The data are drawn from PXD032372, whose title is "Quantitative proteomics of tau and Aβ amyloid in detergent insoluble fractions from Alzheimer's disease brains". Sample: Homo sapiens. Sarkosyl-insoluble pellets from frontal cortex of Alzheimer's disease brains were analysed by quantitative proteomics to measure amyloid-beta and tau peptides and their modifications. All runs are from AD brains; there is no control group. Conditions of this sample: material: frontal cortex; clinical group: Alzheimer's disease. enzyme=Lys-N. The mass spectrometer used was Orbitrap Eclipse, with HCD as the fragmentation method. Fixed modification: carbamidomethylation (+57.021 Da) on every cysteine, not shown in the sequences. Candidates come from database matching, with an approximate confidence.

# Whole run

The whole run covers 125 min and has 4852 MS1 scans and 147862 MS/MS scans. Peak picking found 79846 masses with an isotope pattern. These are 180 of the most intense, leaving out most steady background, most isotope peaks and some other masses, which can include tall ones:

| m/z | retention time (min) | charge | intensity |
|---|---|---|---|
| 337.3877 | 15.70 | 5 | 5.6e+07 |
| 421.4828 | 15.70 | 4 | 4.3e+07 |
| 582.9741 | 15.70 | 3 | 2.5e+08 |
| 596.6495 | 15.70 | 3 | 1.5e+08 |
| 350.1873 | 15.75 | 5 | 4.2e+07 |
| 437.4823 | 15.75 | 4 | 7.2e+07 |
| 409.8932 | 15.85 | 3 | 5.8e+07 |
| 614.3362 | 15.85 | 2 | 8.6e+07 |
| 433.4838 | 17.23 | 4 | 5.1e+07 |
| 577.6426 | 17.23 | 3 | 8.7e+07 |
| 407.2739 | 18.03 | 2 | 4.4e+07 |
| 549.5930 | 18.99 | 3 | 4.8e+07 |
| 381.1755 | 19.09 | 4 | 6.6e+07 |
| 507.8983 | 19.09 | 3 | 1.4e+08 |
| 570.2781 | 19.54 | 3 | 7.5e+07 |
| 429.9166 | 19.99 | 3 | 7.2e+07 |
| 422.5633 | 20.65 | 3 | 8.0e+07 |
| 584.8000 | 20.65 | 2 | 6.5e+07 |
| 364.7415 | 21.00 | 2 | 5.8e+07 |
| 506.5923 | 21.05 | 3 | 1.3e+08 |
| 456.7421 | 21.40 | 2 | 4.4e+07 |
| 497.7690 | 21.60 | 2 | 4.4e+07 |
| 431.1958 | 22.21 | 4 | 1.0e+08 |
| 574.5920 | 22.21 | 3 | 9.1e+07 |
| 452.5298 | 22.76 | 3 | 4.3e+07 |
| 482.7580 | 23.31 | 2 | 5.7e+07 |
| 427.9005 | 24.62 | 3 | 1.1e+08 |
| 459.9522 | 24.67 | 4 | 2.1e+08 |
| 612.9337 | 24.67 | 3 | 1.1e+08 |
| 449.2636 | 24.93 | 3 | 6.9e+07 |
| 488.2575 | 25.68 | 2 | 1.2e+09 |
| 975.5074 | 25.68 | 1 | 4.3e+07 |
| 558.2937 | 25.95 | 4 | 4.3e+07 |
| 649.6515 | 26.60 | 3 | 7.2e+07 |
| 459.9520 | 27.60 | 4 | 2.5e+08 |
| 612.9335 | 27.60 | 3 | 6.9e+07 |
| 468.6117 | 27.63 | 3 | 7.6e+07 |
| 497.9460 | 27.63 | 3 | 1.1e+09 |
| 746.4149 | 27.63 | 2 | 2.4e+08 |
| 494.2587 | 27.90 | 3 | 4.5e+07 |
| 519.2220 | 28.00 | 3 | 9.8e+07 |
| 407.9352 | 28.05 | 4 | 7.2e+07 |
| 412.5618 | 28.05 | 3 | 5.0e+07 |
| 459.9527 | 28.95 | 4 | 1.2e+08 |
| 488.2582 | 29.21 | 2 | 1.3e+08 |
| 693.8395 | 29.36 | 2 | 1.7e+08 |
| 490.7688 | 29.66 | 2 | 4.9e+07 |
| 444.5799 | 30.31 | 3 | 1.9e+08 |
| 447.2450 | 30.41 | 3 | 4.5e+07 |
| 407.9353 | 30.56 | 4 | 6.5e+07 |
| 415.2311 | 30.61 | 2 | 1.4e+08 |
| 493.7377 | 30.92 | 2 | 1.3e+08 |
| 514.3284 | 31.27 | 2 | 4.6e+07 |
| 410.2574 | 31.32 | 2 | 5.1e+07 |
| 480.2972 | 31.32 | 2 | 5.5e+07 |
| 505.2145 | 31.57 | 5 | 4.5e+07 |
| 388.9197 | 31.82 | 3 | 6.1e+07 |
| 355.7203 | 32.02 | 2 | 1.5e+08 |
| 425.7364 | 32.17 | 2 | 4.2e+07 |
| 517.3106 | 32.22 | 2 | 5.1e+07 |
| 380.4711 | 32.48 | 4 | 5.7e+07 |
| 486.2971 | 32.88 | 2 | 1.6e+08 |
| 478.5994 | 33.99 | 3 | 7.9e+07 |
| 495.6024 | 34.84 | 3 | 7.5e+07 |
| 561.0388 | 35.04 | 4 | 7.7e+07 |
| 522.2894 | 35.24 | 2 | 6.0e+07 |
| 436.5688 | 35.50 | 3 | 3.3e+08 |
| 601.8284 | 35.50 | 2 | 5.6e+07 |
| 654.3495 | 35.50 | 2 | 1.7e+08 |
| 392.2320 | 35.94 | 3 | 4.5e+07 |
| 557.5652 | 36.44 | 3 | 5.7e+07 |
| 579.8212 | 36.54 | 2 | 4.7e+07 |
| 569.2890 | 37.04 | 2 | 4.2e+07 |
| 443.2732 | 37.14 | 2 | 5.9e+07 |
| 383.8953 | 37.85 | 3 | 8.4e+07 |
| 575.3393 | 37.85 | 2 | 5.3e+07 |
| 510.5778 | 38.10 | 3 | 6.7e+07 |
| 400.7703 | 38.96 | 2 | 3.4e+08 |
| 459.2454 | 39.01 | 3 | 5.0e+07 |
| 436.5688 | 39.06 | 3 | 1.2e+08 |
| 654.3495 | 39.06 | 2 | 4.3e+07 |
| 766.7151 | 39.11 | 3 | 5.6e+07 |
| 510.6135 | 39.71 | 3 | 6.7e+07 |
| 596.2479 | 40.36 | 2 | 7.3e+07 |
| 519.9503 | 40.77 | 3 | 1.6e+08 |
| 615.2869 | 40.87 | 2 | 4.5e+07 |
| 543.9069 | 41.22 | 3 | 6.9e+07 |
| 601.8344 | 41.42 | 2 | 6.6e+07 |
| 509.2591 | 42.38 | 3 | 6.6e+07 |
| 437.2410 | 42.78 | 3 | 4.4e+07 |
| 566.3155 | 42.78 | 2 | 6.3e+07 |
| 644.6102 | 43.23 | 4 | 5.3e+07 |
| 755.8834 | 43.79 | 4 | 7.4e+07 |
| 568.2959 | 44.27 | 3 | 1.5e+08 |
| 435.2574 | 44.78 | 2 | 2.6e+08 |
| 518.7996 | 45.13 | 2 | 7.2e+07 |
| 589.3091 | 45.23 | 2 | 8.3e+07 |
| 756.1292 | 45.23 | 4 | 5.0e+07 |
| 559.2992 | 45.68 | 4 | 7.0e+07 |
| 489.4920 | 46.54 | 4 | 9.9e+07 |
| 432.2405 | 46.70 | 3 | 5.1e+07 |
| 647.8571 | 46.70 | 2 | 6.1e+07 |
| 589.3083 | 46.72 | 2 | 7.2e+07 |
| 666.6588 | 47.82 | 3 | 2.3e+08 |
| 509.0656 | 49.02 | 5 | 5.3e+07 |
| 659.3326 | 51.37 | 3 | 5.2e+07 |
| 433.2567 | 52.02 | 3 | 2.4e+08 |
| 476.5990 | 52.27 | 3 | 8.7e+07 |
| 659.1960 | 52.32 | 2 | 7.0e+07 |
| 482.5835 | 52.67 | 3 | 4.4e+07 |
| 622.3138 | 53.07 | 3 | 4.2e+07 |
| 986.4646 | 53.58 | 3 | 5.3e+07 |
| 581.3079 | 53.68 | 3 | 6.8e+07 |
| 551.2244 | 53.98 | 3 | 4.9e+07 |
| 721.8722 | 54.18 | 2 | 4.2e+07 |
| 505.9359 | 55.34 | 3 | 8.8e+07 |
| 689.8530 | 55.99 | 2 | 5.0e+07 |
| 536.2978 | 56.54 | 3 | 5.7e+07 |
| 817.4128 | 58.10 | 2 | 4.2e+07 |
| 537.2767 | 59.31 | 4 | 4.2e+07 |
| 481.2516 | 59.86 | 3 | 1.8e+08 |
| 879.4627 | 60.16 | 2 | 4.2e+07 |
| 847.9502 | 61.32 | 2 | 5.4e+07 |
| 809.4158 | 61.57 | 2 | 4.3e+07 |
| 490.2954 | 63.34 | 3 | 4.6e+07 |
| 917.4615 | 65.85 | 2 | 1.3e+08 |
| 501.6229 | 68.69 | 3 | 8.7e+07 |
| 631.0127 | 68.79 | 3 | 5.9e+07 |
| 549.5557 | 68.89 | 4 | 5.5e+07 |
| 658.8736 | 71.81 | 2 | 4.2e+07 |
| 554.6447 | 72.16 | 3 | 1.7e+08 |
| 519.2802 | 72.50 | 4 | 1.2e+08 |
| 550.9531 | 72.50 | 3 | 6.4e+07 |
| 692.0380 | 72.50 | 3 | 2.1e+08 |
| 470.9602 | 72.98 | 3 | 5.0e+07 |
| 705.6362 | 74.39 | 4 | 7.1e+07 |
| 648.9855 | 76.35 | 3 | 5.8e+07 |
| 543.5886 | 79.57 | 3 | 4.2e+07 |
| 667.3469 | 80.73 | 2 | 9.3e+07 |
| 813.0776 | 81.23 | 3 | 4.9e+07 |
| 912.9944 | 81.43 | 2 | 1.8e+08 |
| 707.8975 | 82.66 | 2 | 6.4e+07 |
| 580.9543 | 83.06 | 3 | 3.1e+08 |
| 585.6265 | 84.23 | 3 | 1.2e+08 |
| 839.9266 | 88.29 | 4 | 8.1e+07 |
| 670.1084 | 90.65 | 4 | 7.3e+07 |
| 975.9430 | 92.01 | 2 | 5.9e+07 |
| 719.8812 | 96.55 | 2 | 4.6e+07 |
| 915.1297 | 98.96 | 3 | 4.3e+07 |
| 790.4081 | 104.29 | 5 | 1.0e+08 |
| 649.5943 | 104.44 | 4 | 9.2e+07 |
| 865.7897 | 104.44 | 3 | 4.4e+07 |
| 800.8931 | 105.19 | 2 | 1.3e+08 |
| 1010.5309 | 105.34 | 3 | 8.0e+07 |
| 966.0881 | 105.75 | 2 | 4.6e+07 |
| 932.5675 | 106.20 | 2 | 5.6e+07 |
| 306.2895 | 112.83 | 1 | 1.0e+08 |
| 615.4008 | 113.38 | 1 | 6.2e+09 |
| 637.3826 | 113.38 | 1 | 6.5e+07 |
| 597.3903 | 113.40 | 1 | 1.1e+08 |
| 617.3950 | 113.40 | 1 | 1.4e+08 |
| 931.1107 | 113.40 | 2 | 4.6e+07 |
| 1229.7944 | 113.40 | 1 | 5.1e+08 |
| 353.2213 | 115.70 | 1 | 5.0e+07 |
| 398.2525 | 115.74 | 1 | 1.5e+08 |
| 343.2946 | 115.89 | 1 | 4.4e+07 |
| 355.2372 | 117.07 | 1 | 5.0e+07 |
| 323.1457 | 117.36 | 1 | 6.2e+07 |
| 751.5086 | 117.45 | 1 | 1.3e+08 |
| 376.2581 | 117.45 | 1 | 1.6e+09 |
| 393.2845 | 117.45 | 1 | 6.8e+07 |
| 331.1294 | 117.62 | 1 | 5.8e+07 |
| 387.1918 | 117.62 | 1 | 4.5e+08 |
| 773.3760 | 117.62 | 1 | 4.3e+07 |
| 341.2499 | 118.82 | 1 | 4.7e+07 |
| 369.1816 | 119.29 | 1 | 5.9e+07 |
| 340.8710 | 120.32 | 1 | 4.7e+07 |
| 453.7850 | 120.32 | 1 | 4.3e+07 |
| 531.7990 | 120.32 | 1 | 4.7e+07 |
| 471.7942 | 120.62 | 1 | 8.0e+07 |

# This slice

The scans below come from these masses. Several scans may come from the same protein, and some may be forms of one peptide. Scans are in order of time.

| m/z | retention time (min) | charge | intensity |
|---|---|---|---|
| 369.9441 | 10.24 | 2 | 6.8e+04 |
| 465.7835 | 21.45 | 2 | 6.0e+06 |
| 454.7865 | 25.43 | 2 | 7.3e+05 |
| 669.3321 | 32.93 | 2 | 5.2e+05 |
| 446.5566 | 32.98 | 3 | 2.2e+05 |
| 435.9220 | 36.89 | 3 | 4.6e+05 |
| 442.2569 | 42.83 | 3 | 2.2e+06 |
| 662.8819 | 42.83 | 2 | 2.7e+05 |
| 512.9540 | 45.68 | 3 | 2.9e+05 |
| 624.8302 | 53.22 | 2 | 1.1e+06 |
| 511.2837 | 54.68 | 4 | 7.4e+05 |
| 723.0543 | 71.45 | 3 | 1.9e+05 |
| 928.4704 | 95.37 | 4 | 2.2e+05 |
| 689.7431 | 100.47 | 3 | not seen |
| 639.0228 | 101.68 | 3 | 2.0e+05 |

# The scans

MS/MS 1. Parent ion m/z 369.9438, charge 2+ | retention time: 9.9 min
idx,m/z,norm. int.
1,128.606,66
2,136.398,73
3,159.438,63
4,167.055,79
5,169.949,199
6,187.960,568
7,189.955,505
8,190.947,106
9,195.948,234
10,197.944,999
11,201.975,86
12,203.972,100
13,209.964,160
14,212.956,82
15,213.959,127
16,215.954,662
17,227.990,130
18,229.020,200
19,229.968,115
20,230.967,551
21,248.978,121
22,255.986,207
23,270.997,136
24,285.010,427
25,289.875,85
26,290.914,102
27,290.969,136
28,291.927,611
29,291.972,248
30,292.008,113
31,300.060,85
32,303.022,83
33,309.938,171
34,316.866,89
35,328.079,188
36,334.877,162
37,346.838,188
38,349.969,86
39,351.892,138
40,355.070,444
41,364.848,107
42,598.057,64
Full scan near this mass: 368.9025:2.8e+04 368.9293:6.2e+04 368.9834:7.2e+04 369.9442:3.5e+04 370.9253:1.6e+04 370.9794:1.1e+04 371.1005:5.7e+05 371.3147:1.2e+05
Leading candidate: unknown

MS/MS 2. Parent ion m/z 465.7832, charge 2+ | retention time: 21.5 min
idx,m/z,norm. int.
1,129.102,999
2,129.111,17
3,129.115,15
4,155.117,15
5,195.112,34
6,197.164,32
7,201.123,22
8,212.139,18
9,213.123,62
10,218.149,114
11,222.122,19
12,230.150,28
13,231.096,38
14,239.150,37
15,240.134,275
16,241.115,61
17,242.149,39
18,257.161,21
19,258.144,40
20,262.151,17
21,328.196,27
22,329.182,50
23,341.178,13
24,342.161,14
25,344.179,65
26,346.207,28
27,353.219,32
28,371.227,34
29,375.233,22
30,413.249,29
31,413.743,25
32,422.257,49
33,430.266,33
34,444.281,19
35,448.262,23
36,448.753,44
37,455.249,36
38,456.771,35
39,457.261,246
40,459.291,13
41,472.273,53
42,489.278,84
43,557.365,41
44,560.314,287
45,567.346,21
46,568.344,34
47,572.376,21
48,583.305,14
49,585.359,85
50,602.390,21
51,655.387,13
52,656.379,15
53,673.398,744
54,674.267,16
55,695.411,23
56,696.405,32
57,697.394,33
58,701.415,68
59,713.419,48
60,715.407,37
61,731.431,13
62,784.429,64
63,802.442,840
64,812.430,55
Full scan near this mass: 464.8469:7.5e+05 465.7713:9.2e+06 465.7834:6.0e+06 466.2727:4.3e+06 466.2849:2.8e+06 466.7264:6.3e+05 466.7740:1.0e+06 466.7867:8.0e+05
Leading candidate: KTELIQKA
Match probability: 99%
Matched peaks: 218.149: y2; 346.207: y3; 459.291: y4; 572.376: y5; 701.415: y6; 230.150: b2; 472.273: b4; 585.359: b5; 713.419: b6; 201.123: y2-NH3; 328.196: y3-H2O; 329.182: y3-NH3; 212.139: b2-H2O; 213.123: b2-NH3; 341.178: b3-H2O; 342.161: b3-NH3; 455.249: b4-NH3; 567.346: b5-H2O; 695.411: b6-H2O; 444.281: a4; 557.365: a5
Looks chimeric with: KELANIRS/2 at m/z 465.77, with 258.144: b2; 262.151: y2; 371.227: b3; 375.233: y3; 489.278: y4; 560.314: y5; 673.398: y6; 802.442: y7

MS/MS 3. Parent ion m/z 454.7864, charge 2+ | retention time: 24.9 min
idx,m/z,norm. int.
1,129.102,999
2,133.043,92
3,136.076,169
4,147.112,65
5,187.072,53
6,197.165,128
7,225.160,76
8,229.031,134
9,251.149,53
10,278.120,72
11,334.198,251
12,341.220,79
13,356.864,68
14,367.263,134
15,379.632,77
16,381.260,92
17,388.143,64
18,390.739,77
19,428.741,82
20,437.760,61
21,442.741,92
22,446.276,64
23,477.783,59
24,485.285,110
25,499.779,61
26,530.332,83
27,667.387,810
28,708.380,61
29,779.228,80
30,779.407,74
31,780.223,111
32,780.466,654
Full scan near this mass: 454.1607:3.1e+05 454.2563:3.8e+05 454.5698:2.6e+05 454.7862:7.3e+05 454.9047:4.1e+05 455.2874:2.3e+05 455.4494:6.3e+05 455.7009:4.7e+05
Leading candidate: not identified

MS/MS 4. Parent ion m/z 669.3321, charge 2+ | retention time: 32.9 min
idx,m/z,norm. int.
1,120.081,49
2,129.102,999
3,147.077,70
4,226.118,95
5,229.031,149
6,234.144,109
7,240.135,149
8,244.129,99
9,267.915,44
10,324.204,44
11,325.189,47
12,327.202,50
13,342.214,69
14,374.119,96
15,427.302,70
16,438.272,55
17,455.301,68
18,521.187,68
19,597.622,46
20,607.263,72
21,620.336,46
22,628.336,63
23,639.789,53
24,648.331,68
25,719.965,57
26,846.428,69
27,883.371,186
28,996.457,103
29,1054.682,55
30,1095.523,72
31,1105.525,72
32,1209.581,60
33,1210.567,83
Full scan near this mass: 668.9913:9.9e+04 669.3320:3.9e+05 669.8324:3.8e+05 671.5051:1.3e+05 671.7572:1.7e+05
Leading candidate: KNVIFEDEEKS
Match probability: 99%
Matched peaks: 234.144: y2; 607.263: y5; 883.371: y7; 996.457: y8; 1095.523: y9; 1209.581: y10; 342.214: b3; 455.301: b4; 846.428: b7; 226.118: b2-NH3; 324.204: b3-H2O; 325.189: b3-NH3; 438.272: b4-NH3; 427.302: a4; 327.202: internal NVI; 374.119: internal EDE; 521.187: internal FEDE; 120.081: F immonium

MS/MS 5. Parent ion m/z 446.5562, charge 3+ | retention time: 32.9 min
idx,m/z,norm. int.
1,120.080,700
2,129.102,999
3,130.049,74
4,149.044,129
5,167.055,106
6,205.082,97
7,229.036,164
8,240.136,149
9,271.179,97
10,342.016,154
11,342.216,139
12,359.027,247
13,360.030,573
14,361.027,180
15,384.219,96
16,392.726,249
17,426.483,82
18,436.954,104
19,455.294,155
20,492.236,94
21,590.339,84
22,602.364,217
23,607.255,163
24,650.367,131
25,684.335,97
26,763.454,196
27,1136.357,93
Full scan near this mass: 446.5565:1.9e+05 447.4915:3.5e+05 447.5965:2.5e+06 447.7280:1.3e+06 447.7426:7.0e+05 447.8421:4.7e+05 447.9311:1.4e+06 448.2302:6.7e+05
Same neutral mass as scan 4, at another charge and at about the same time. Recurring here: that scan's b3, b4 and y5.
Leading candidate: KNVIFEDEEKS
Match probability: 99%
Matched peaks: 492.236: y4; 607.255: y5; 342.216: b3; 455.294: b4; 602.364: b5; 120.080: F immonium

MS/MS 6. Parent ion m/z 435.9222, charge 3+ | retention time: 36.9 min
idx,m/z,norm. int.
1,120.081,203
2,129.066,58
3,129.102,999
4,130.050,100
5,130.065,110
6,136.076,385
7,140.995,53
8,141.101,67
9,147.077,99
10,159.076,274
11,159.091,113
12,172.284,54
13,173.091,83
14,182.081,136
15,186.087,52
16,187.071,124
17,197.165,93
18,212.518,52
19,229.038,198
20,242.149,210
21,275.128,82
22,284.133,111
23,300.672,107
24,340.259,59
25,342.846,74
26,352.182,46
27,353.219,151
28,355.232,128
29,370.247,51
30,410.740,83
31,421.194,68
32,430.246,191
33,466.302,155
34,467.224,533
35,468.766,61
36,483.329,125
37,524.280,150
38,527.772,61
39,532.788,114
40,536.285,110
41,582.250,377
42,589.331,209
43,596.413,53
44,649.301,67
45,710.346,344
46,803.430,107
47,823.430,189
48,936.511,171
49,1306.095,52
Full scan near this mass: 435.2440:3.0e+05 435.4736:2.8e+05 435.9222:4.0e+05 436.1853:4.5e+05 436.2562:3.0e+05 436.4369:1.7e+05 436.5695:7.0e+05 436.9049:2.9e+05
Leading candidate: KLQLIKDYRE
Match probability: 99%
Matched peaks: 467.224: y3; 582.250: y4; 710.346: y5; 823.430: y6; 936.511: y7; 468.766: y7 2+; 532.788: y8 2+; 589.331: y9 2+; 370.247: b3; 483.329: b4; 596.413: b5; 130.050: y1-H2O; 524.280: y8-NH3 2+; 353.219: b3-NH3; 466.302: b4-NH3; 430.246: parent-NH3 3+; 242.149: internal LQ; 355.232: internal LQL; 136.076: Y immonium

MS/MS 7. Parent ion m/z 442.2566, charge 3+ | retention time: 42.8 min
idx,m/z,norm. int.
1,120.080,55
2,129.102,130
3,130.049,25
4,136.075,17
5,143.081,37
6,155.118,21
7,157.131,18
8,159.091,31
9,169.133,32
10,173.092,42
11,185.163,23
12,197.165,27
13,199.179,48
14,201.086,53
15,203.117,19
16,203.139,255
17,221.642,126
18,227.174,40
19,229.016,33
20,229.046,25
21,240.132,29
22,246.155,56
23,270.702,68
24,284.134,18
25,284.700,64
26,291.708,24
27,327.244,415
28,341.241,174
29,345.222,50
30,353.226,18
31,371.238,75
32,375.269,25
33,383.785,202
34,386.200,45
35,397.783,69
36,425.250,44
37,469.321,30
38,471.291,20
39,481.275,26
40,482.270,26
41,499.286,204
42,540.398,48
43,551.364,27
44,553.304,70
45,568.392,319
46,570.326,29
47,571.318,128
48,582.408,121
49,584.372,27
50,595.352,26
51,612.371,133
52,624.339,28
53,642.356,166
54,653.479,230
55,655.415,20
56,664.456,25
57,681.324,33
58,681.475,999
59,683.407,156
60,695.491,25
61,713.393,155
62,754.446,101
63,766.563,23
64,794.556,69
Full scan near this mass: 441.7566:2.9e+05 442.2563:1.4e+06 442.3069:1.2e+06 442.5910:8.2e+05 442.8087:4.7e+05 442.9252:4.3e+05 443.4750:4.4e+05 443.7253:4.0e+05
Leading candidate: KEQLLAAEPVRA
Match probability: 99%
Matched peaks: 246.155: y2; 345.222: y3; 221.642: y4 2+; 571.318: y5; 642.356: y6; 713.393: y7; 386.200: b3; 499.286: b4; 612.371: b5; 683.407: b6; 754.446: b7; 425.250: y4-NH3; 553.304: y5-H2O; 624.339: y6-H2O; 240.132: b2-H2O; 481.275: b4-H2O; 471.291: a4; 584.372: a5; 655.415: a6; 353.226: internal PVR; 482.270: internal EPVR
Looks chimeric with: KRALVILA/2 at m/z 442.31, with 203.139: y2; 469.321: b4; 568.392: b5; 681.475: b6; 794.556: b7

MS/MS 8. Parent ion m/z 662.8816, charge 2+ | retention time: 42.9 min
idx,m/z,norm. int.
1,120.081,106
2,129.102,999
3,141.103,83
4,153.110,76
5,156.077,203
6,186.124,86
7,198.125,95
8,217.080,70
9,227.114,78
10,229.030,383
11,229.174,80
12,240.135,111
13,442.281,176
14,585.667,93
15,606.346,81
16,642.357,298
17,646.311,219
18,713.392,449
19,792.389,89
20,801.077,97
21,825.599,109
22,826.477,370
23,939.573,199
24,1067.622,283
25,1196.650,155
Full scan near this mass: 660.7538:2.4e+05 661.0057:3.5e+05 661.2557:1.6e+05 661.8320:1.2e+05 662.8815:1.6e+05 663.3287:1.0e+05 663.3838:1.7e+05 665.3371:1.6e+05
Leading candidate: KEQLLAAEPVRA
Match probability: 99%
Matched peaks: 442.281: y4; 642.357: y6; 713.392: y7; 826.477: y8; 939.573: y9; 1067.622: y10; 1196.650: y11; 240.135: b2-H2O

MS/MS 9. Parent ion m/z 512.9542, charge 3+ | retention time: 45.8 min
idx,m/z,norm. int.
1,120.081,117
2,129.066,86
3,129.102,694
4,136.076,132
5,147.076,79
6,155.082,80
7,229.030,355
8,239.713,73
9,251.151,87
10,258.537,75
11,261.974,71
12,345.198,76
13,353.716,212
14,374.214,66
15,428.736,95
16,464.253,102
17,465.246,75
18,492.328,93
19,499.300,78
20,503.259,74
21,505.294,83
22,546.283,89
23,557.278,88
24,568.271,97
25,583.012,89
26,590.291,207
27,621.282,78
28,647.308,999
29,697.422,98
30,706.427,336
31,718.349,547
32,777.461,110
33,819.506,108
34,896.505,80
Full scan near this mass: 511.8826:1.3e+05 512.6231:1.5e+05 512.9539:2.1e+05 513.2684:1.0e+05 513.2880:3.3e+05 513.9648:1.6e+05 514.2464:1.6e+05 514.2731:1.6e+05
Leading candidate: KLHLVDLAGSERQA
Match probability: 99%
Matched peaks: 374.214: y3; 503.259: y4; 590.291: y5; 647.308: y6; 718.349: y7; 492.328: b4; 706.427: b6; 353.716: b6 2+; 819.506: b7; 345.198: b6-NH3 2+; 129.066: internal AG; 251.151: internal LH; 465.246: internal HLVD

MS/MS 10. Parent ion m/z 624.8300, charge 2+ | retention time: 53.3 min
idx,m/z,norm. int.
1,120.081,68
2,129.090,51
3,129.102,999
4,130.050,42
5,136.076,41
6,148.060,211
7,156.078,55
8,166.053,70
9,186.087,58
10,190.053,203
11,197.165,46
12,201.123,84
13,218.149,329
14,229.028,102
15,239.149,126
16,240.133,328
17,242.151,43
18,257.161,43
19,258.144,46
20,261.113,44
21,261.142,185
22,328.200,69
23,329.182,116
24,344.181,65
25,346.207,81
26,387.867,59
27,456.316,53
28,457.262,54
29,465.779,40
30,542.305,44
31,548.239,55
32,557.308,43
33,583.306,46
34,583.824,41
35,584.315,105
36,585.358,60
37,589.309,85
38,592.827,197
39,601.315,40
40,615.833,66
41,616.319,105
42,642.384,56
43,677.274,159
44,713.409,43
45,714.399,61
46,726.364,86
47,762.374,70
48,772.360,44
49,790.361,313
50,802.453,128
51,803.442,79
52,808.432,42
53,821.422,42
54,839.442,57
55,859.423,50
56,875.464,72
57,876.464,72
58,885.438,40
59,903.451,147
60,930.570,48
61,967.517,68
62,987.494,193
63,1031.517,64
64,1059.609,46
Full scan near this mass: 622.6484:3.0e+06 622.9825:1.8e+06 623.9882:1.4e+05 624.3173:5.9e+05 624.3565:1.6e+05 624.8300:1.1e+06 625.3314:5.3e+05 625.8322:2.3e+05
Against scan 2, the neutral mass is about 318.09 Da heavier. The peaks in common include that scan's y2 and y3. Shifted by that mass: that scan's b2 to 548.239 (b4 here), b4 to 790.361 (b6 here), b5 to 903.451 (b7 here), b6 to 1031.517 (b8 here).
Leading candidate: [Acetyl]-M[Oxidation]EKTELIQKA
Match probability: 99%
Matched peaks: 218.149: y2; 346.207: y3; 802.453: y7; 930.570: y8; 465.779: y8 2+; 1059.609: y9; 190.053: b1; 548.239: b4; 677.274: b5; 790.361: b6; 903.451: b7; 1031.517: b8; 201.123: y2-NH3; 329.182: y3-NH3; 726.364: b6-CH4SO; 772.360: b6-H2O; 839.442: b7-CH4SO; 885.438: b7-H2O; 592.827: parent-CH4SO 2+; 615.833: parent-H2O 2+; 616.319: parent-NH3 2+; 344.181: internal TEL; 457.262: internal TELI

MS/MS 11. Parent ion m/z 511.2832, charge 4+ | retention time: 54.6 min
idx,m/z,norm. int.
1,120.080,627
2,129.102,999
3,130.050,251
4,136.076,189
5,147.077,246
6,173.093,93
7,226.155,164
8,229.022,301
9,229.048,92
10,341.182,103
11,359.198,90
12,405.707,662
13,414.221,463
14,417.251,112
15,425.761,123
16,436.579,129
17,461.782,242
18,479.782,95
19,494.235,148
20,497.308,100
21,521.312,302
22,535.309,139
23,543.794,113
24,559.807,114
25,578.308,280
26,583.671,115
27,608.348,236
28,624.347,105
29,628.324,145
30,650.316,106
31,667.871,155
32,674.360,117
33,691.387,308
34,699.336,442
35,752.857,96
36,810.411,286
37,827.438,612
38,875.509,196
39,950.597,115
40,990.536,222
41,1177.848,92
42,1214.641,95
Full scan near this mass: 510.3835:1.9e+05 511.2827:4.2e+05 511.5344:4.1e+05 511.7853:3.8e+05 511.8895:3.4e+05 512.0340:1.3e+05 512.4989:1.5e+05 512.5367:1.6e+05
Leading candidate: KARINEDPKDALLRQFQ
Match probability: 90%
Matched peaks: 147.077: y1; 578.308: y4; 691.387: y5; 875.509: y7; 990.536: y8; 608.348: y10 2+; 827.438: b7; 414.221: b7 2+; 583.671: b15 3+; 130.050: y1-NH3; 674.360: y5-NH3; 810.411: b7-NH3; 405.707: b7-NH3 2+; 226.155: internal PK; 341.182: internal DPK; 120.080: F immonium

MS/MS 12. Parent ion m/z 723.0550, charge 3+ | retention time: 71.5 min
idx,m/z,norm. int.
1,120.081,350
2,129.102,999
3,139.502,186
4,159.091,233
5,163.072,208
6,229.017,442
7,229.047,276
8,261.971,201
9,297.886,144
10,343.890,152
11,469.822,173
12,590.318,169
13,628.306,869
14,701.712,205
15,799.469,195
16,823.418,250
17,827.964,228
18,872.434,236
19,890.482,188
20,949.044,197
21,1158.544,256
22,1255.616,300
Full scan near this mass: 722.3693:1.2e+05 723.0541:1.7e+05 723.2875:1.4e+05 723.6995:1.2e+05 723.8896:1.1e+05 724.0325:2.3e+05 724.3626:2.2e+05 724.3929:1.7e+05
Leading candidate: KTLLQQSLPPESQQVRWE
Match probability: 60%
Close rivals: another sequence or form (confidence 40%)
Matched peaks: 1158.544: y9; 1255.616: y10; 628.306: y10 2+; 799.469: b7; 159.091: W immonium

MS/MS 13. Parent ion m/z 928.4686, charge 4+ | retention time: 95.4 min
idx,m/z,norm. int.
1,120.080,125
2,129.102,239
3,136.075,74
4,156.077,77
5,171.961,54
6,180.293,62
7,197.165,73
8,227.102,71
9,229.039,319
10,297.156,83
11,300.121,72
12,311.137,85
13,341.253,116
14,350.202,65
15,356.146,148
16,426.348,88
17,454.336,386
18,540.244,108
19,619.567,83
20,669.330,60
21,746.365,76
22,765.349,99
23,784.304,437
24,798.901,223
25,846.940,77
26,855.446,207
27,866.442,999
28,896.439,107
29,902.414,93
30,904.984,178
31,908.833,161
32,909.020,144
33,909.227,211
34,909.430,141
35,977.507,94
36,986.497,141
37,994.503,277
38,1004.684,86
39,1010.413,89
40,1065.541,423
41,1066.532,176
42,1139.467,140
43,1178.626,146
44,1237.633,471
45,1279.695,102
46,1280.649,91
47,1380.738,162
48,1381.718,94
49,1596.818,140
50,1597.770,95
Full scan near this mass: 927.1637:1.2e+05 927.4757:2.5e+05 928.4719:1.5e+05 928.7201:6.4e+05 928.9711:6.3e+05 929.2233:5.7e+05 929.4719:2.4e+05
Leading candidate: KVLLPAQDQEDPEEFYVLSETTLAQPQSLERH
Match probability: 90%
Matched peaks: 156.077: y1; 866.442: y7; 994.503: y8; 1065.541: y9; 1178.626: y10; 1279.695: y11; 1380.738: y12; 1596.818: y14; 798.901: y14 2+; 855.446: y15 2+; 904.984: y16 2+; 986.497: y17 2+; 896.439: y31 4+; 341.253: b3; 454.336: b4; 1237.633: b11; 846.940: y15-NH3 2+; 977.507: y17-H2O 2+; 227.102: internal PE; 297.156: internal PAQ; 311.137: internal FY; 356.146: internal PEE; 540.244: internal PAQDQ; 765.349: internal PEEFYV; 120.080: F immonium; 136.075: Y immonium

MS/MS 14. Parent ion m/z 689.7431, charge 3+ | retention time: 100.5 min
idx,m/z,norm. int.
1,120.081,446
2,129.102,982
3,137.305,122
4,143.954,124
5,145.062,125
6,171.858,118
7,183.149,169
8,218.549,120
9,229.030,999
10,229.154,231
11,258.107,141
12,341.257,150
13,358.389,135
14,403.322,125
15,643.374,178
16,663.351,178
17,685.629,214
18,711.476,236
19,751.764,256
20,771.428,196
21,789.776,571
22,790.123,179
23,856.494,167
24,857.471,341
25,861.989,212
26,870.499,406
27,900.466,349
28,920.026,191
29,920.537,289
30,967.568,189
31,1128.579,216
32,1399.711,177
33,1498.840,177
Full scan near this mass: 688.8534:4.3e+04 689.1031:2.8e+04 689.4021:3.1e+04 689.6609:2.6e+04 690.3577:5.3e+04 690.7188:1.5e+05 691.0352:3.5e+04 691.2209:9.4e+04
Leading candidate: KGLGSTVQEIDLTGVKLVLP
Match probability: 90%
Matched peaks: 229.154: y2; 856.494: y16 2+; 643.374: b7; 771.428: b8; 900.466: b9; 1128.579: b11; 1399.711: b14; 1498.840: b15; 870.499: b17 2+; 920.026: b18 2+; 663.351: b13-NH3 2+; 861.989: b17-NH3 2+; 967.568: b19-H2O 2+

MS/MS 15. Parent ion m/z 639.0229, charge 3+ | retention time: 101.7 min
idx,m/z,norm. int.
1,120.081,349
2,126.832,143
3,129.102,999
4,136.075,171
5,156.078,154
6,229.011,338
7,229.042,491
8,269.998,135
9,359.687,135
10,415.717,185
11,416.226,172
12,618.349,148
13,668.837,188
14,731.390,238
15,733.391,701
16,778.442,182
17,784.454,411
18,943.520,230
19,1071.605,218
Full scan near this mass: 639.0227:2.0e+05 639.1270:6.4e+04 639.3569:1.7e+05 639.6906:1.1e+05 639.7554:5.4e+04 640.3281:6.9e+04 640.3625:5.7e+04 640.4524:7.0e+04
Leading candidate: KQTFIDPLQLLQDKDL
Match probability: 90%
Matched peaks: 731.390: y6; 618.349: b5; 733.391: b6; 415.717: b7 2+; 943.520: b8; 120.081: b2-H2O 2+

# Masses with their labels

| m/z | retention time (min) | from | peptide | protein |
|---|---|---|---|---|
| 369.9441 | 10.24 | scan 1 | unlabelled | - |
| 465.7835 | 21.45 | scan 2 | KTELIQKA | YWHAQ |
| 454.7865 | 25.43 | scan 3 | unlabelled | - |
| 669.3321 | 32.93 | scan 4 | KNVIFEDEEKS | GGA1 |
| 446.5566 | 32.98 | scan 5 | KNVIFEDEEKS | GGA1 |
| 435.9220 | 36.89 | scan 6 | KLQLIKDYRE | YWHAQ |
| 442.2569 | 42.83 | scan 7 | KEQLLAAEPVRA | UBXN6 |
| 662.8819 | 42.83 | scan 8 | KEQLLAAEPVRA | UBXN6 |
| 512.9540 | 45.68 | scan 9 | KLHLVDLAGSERQA | KIF3A |
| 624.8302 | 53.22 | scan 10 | [Acetyl]-M[Oxidation]EKTELIQKA | YWHAQ |
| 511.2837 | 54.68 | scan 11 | KARINEDPKDALLRQFQ | KIF3A |
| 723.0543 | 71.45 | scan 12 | KTLLQQSLPPESQQVRWE (uncertain) | GGA1, if the peptide is right |
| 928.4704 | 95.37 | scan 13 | KVLLPAQDQEDPEEFYVLSETTLAQPQSLERH | UBXN6 |
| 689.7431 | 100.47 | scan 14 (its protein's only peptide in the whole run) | KGLGSTVQEIDLTGVKLVLP | ISOC1 (rests on one peptide) |
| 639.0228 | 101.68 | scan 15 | KQTFIDPLQLLQDKDL | SH3GL3 |

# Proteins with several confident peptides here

- Scans 2, 6 and 10: 3 peptides of 14-3-3 protein theta (YWHAQ, P27348). These scans cover residues 1-10 and 75-84 of its 245 residues.
- Scans 7, 8 and 13: 2 peptides of UBX domain-containing protein 6 (UBXN6, Q9BZV1). These scans cover residues 225-268 of its 441 residues.
- Scans 9 and 11: 2 peptides of Kinesin-like protein KIF3A (KIF3A, Q9Y496). These scans cover residues 245-258 and 348-364 of its 699 residues.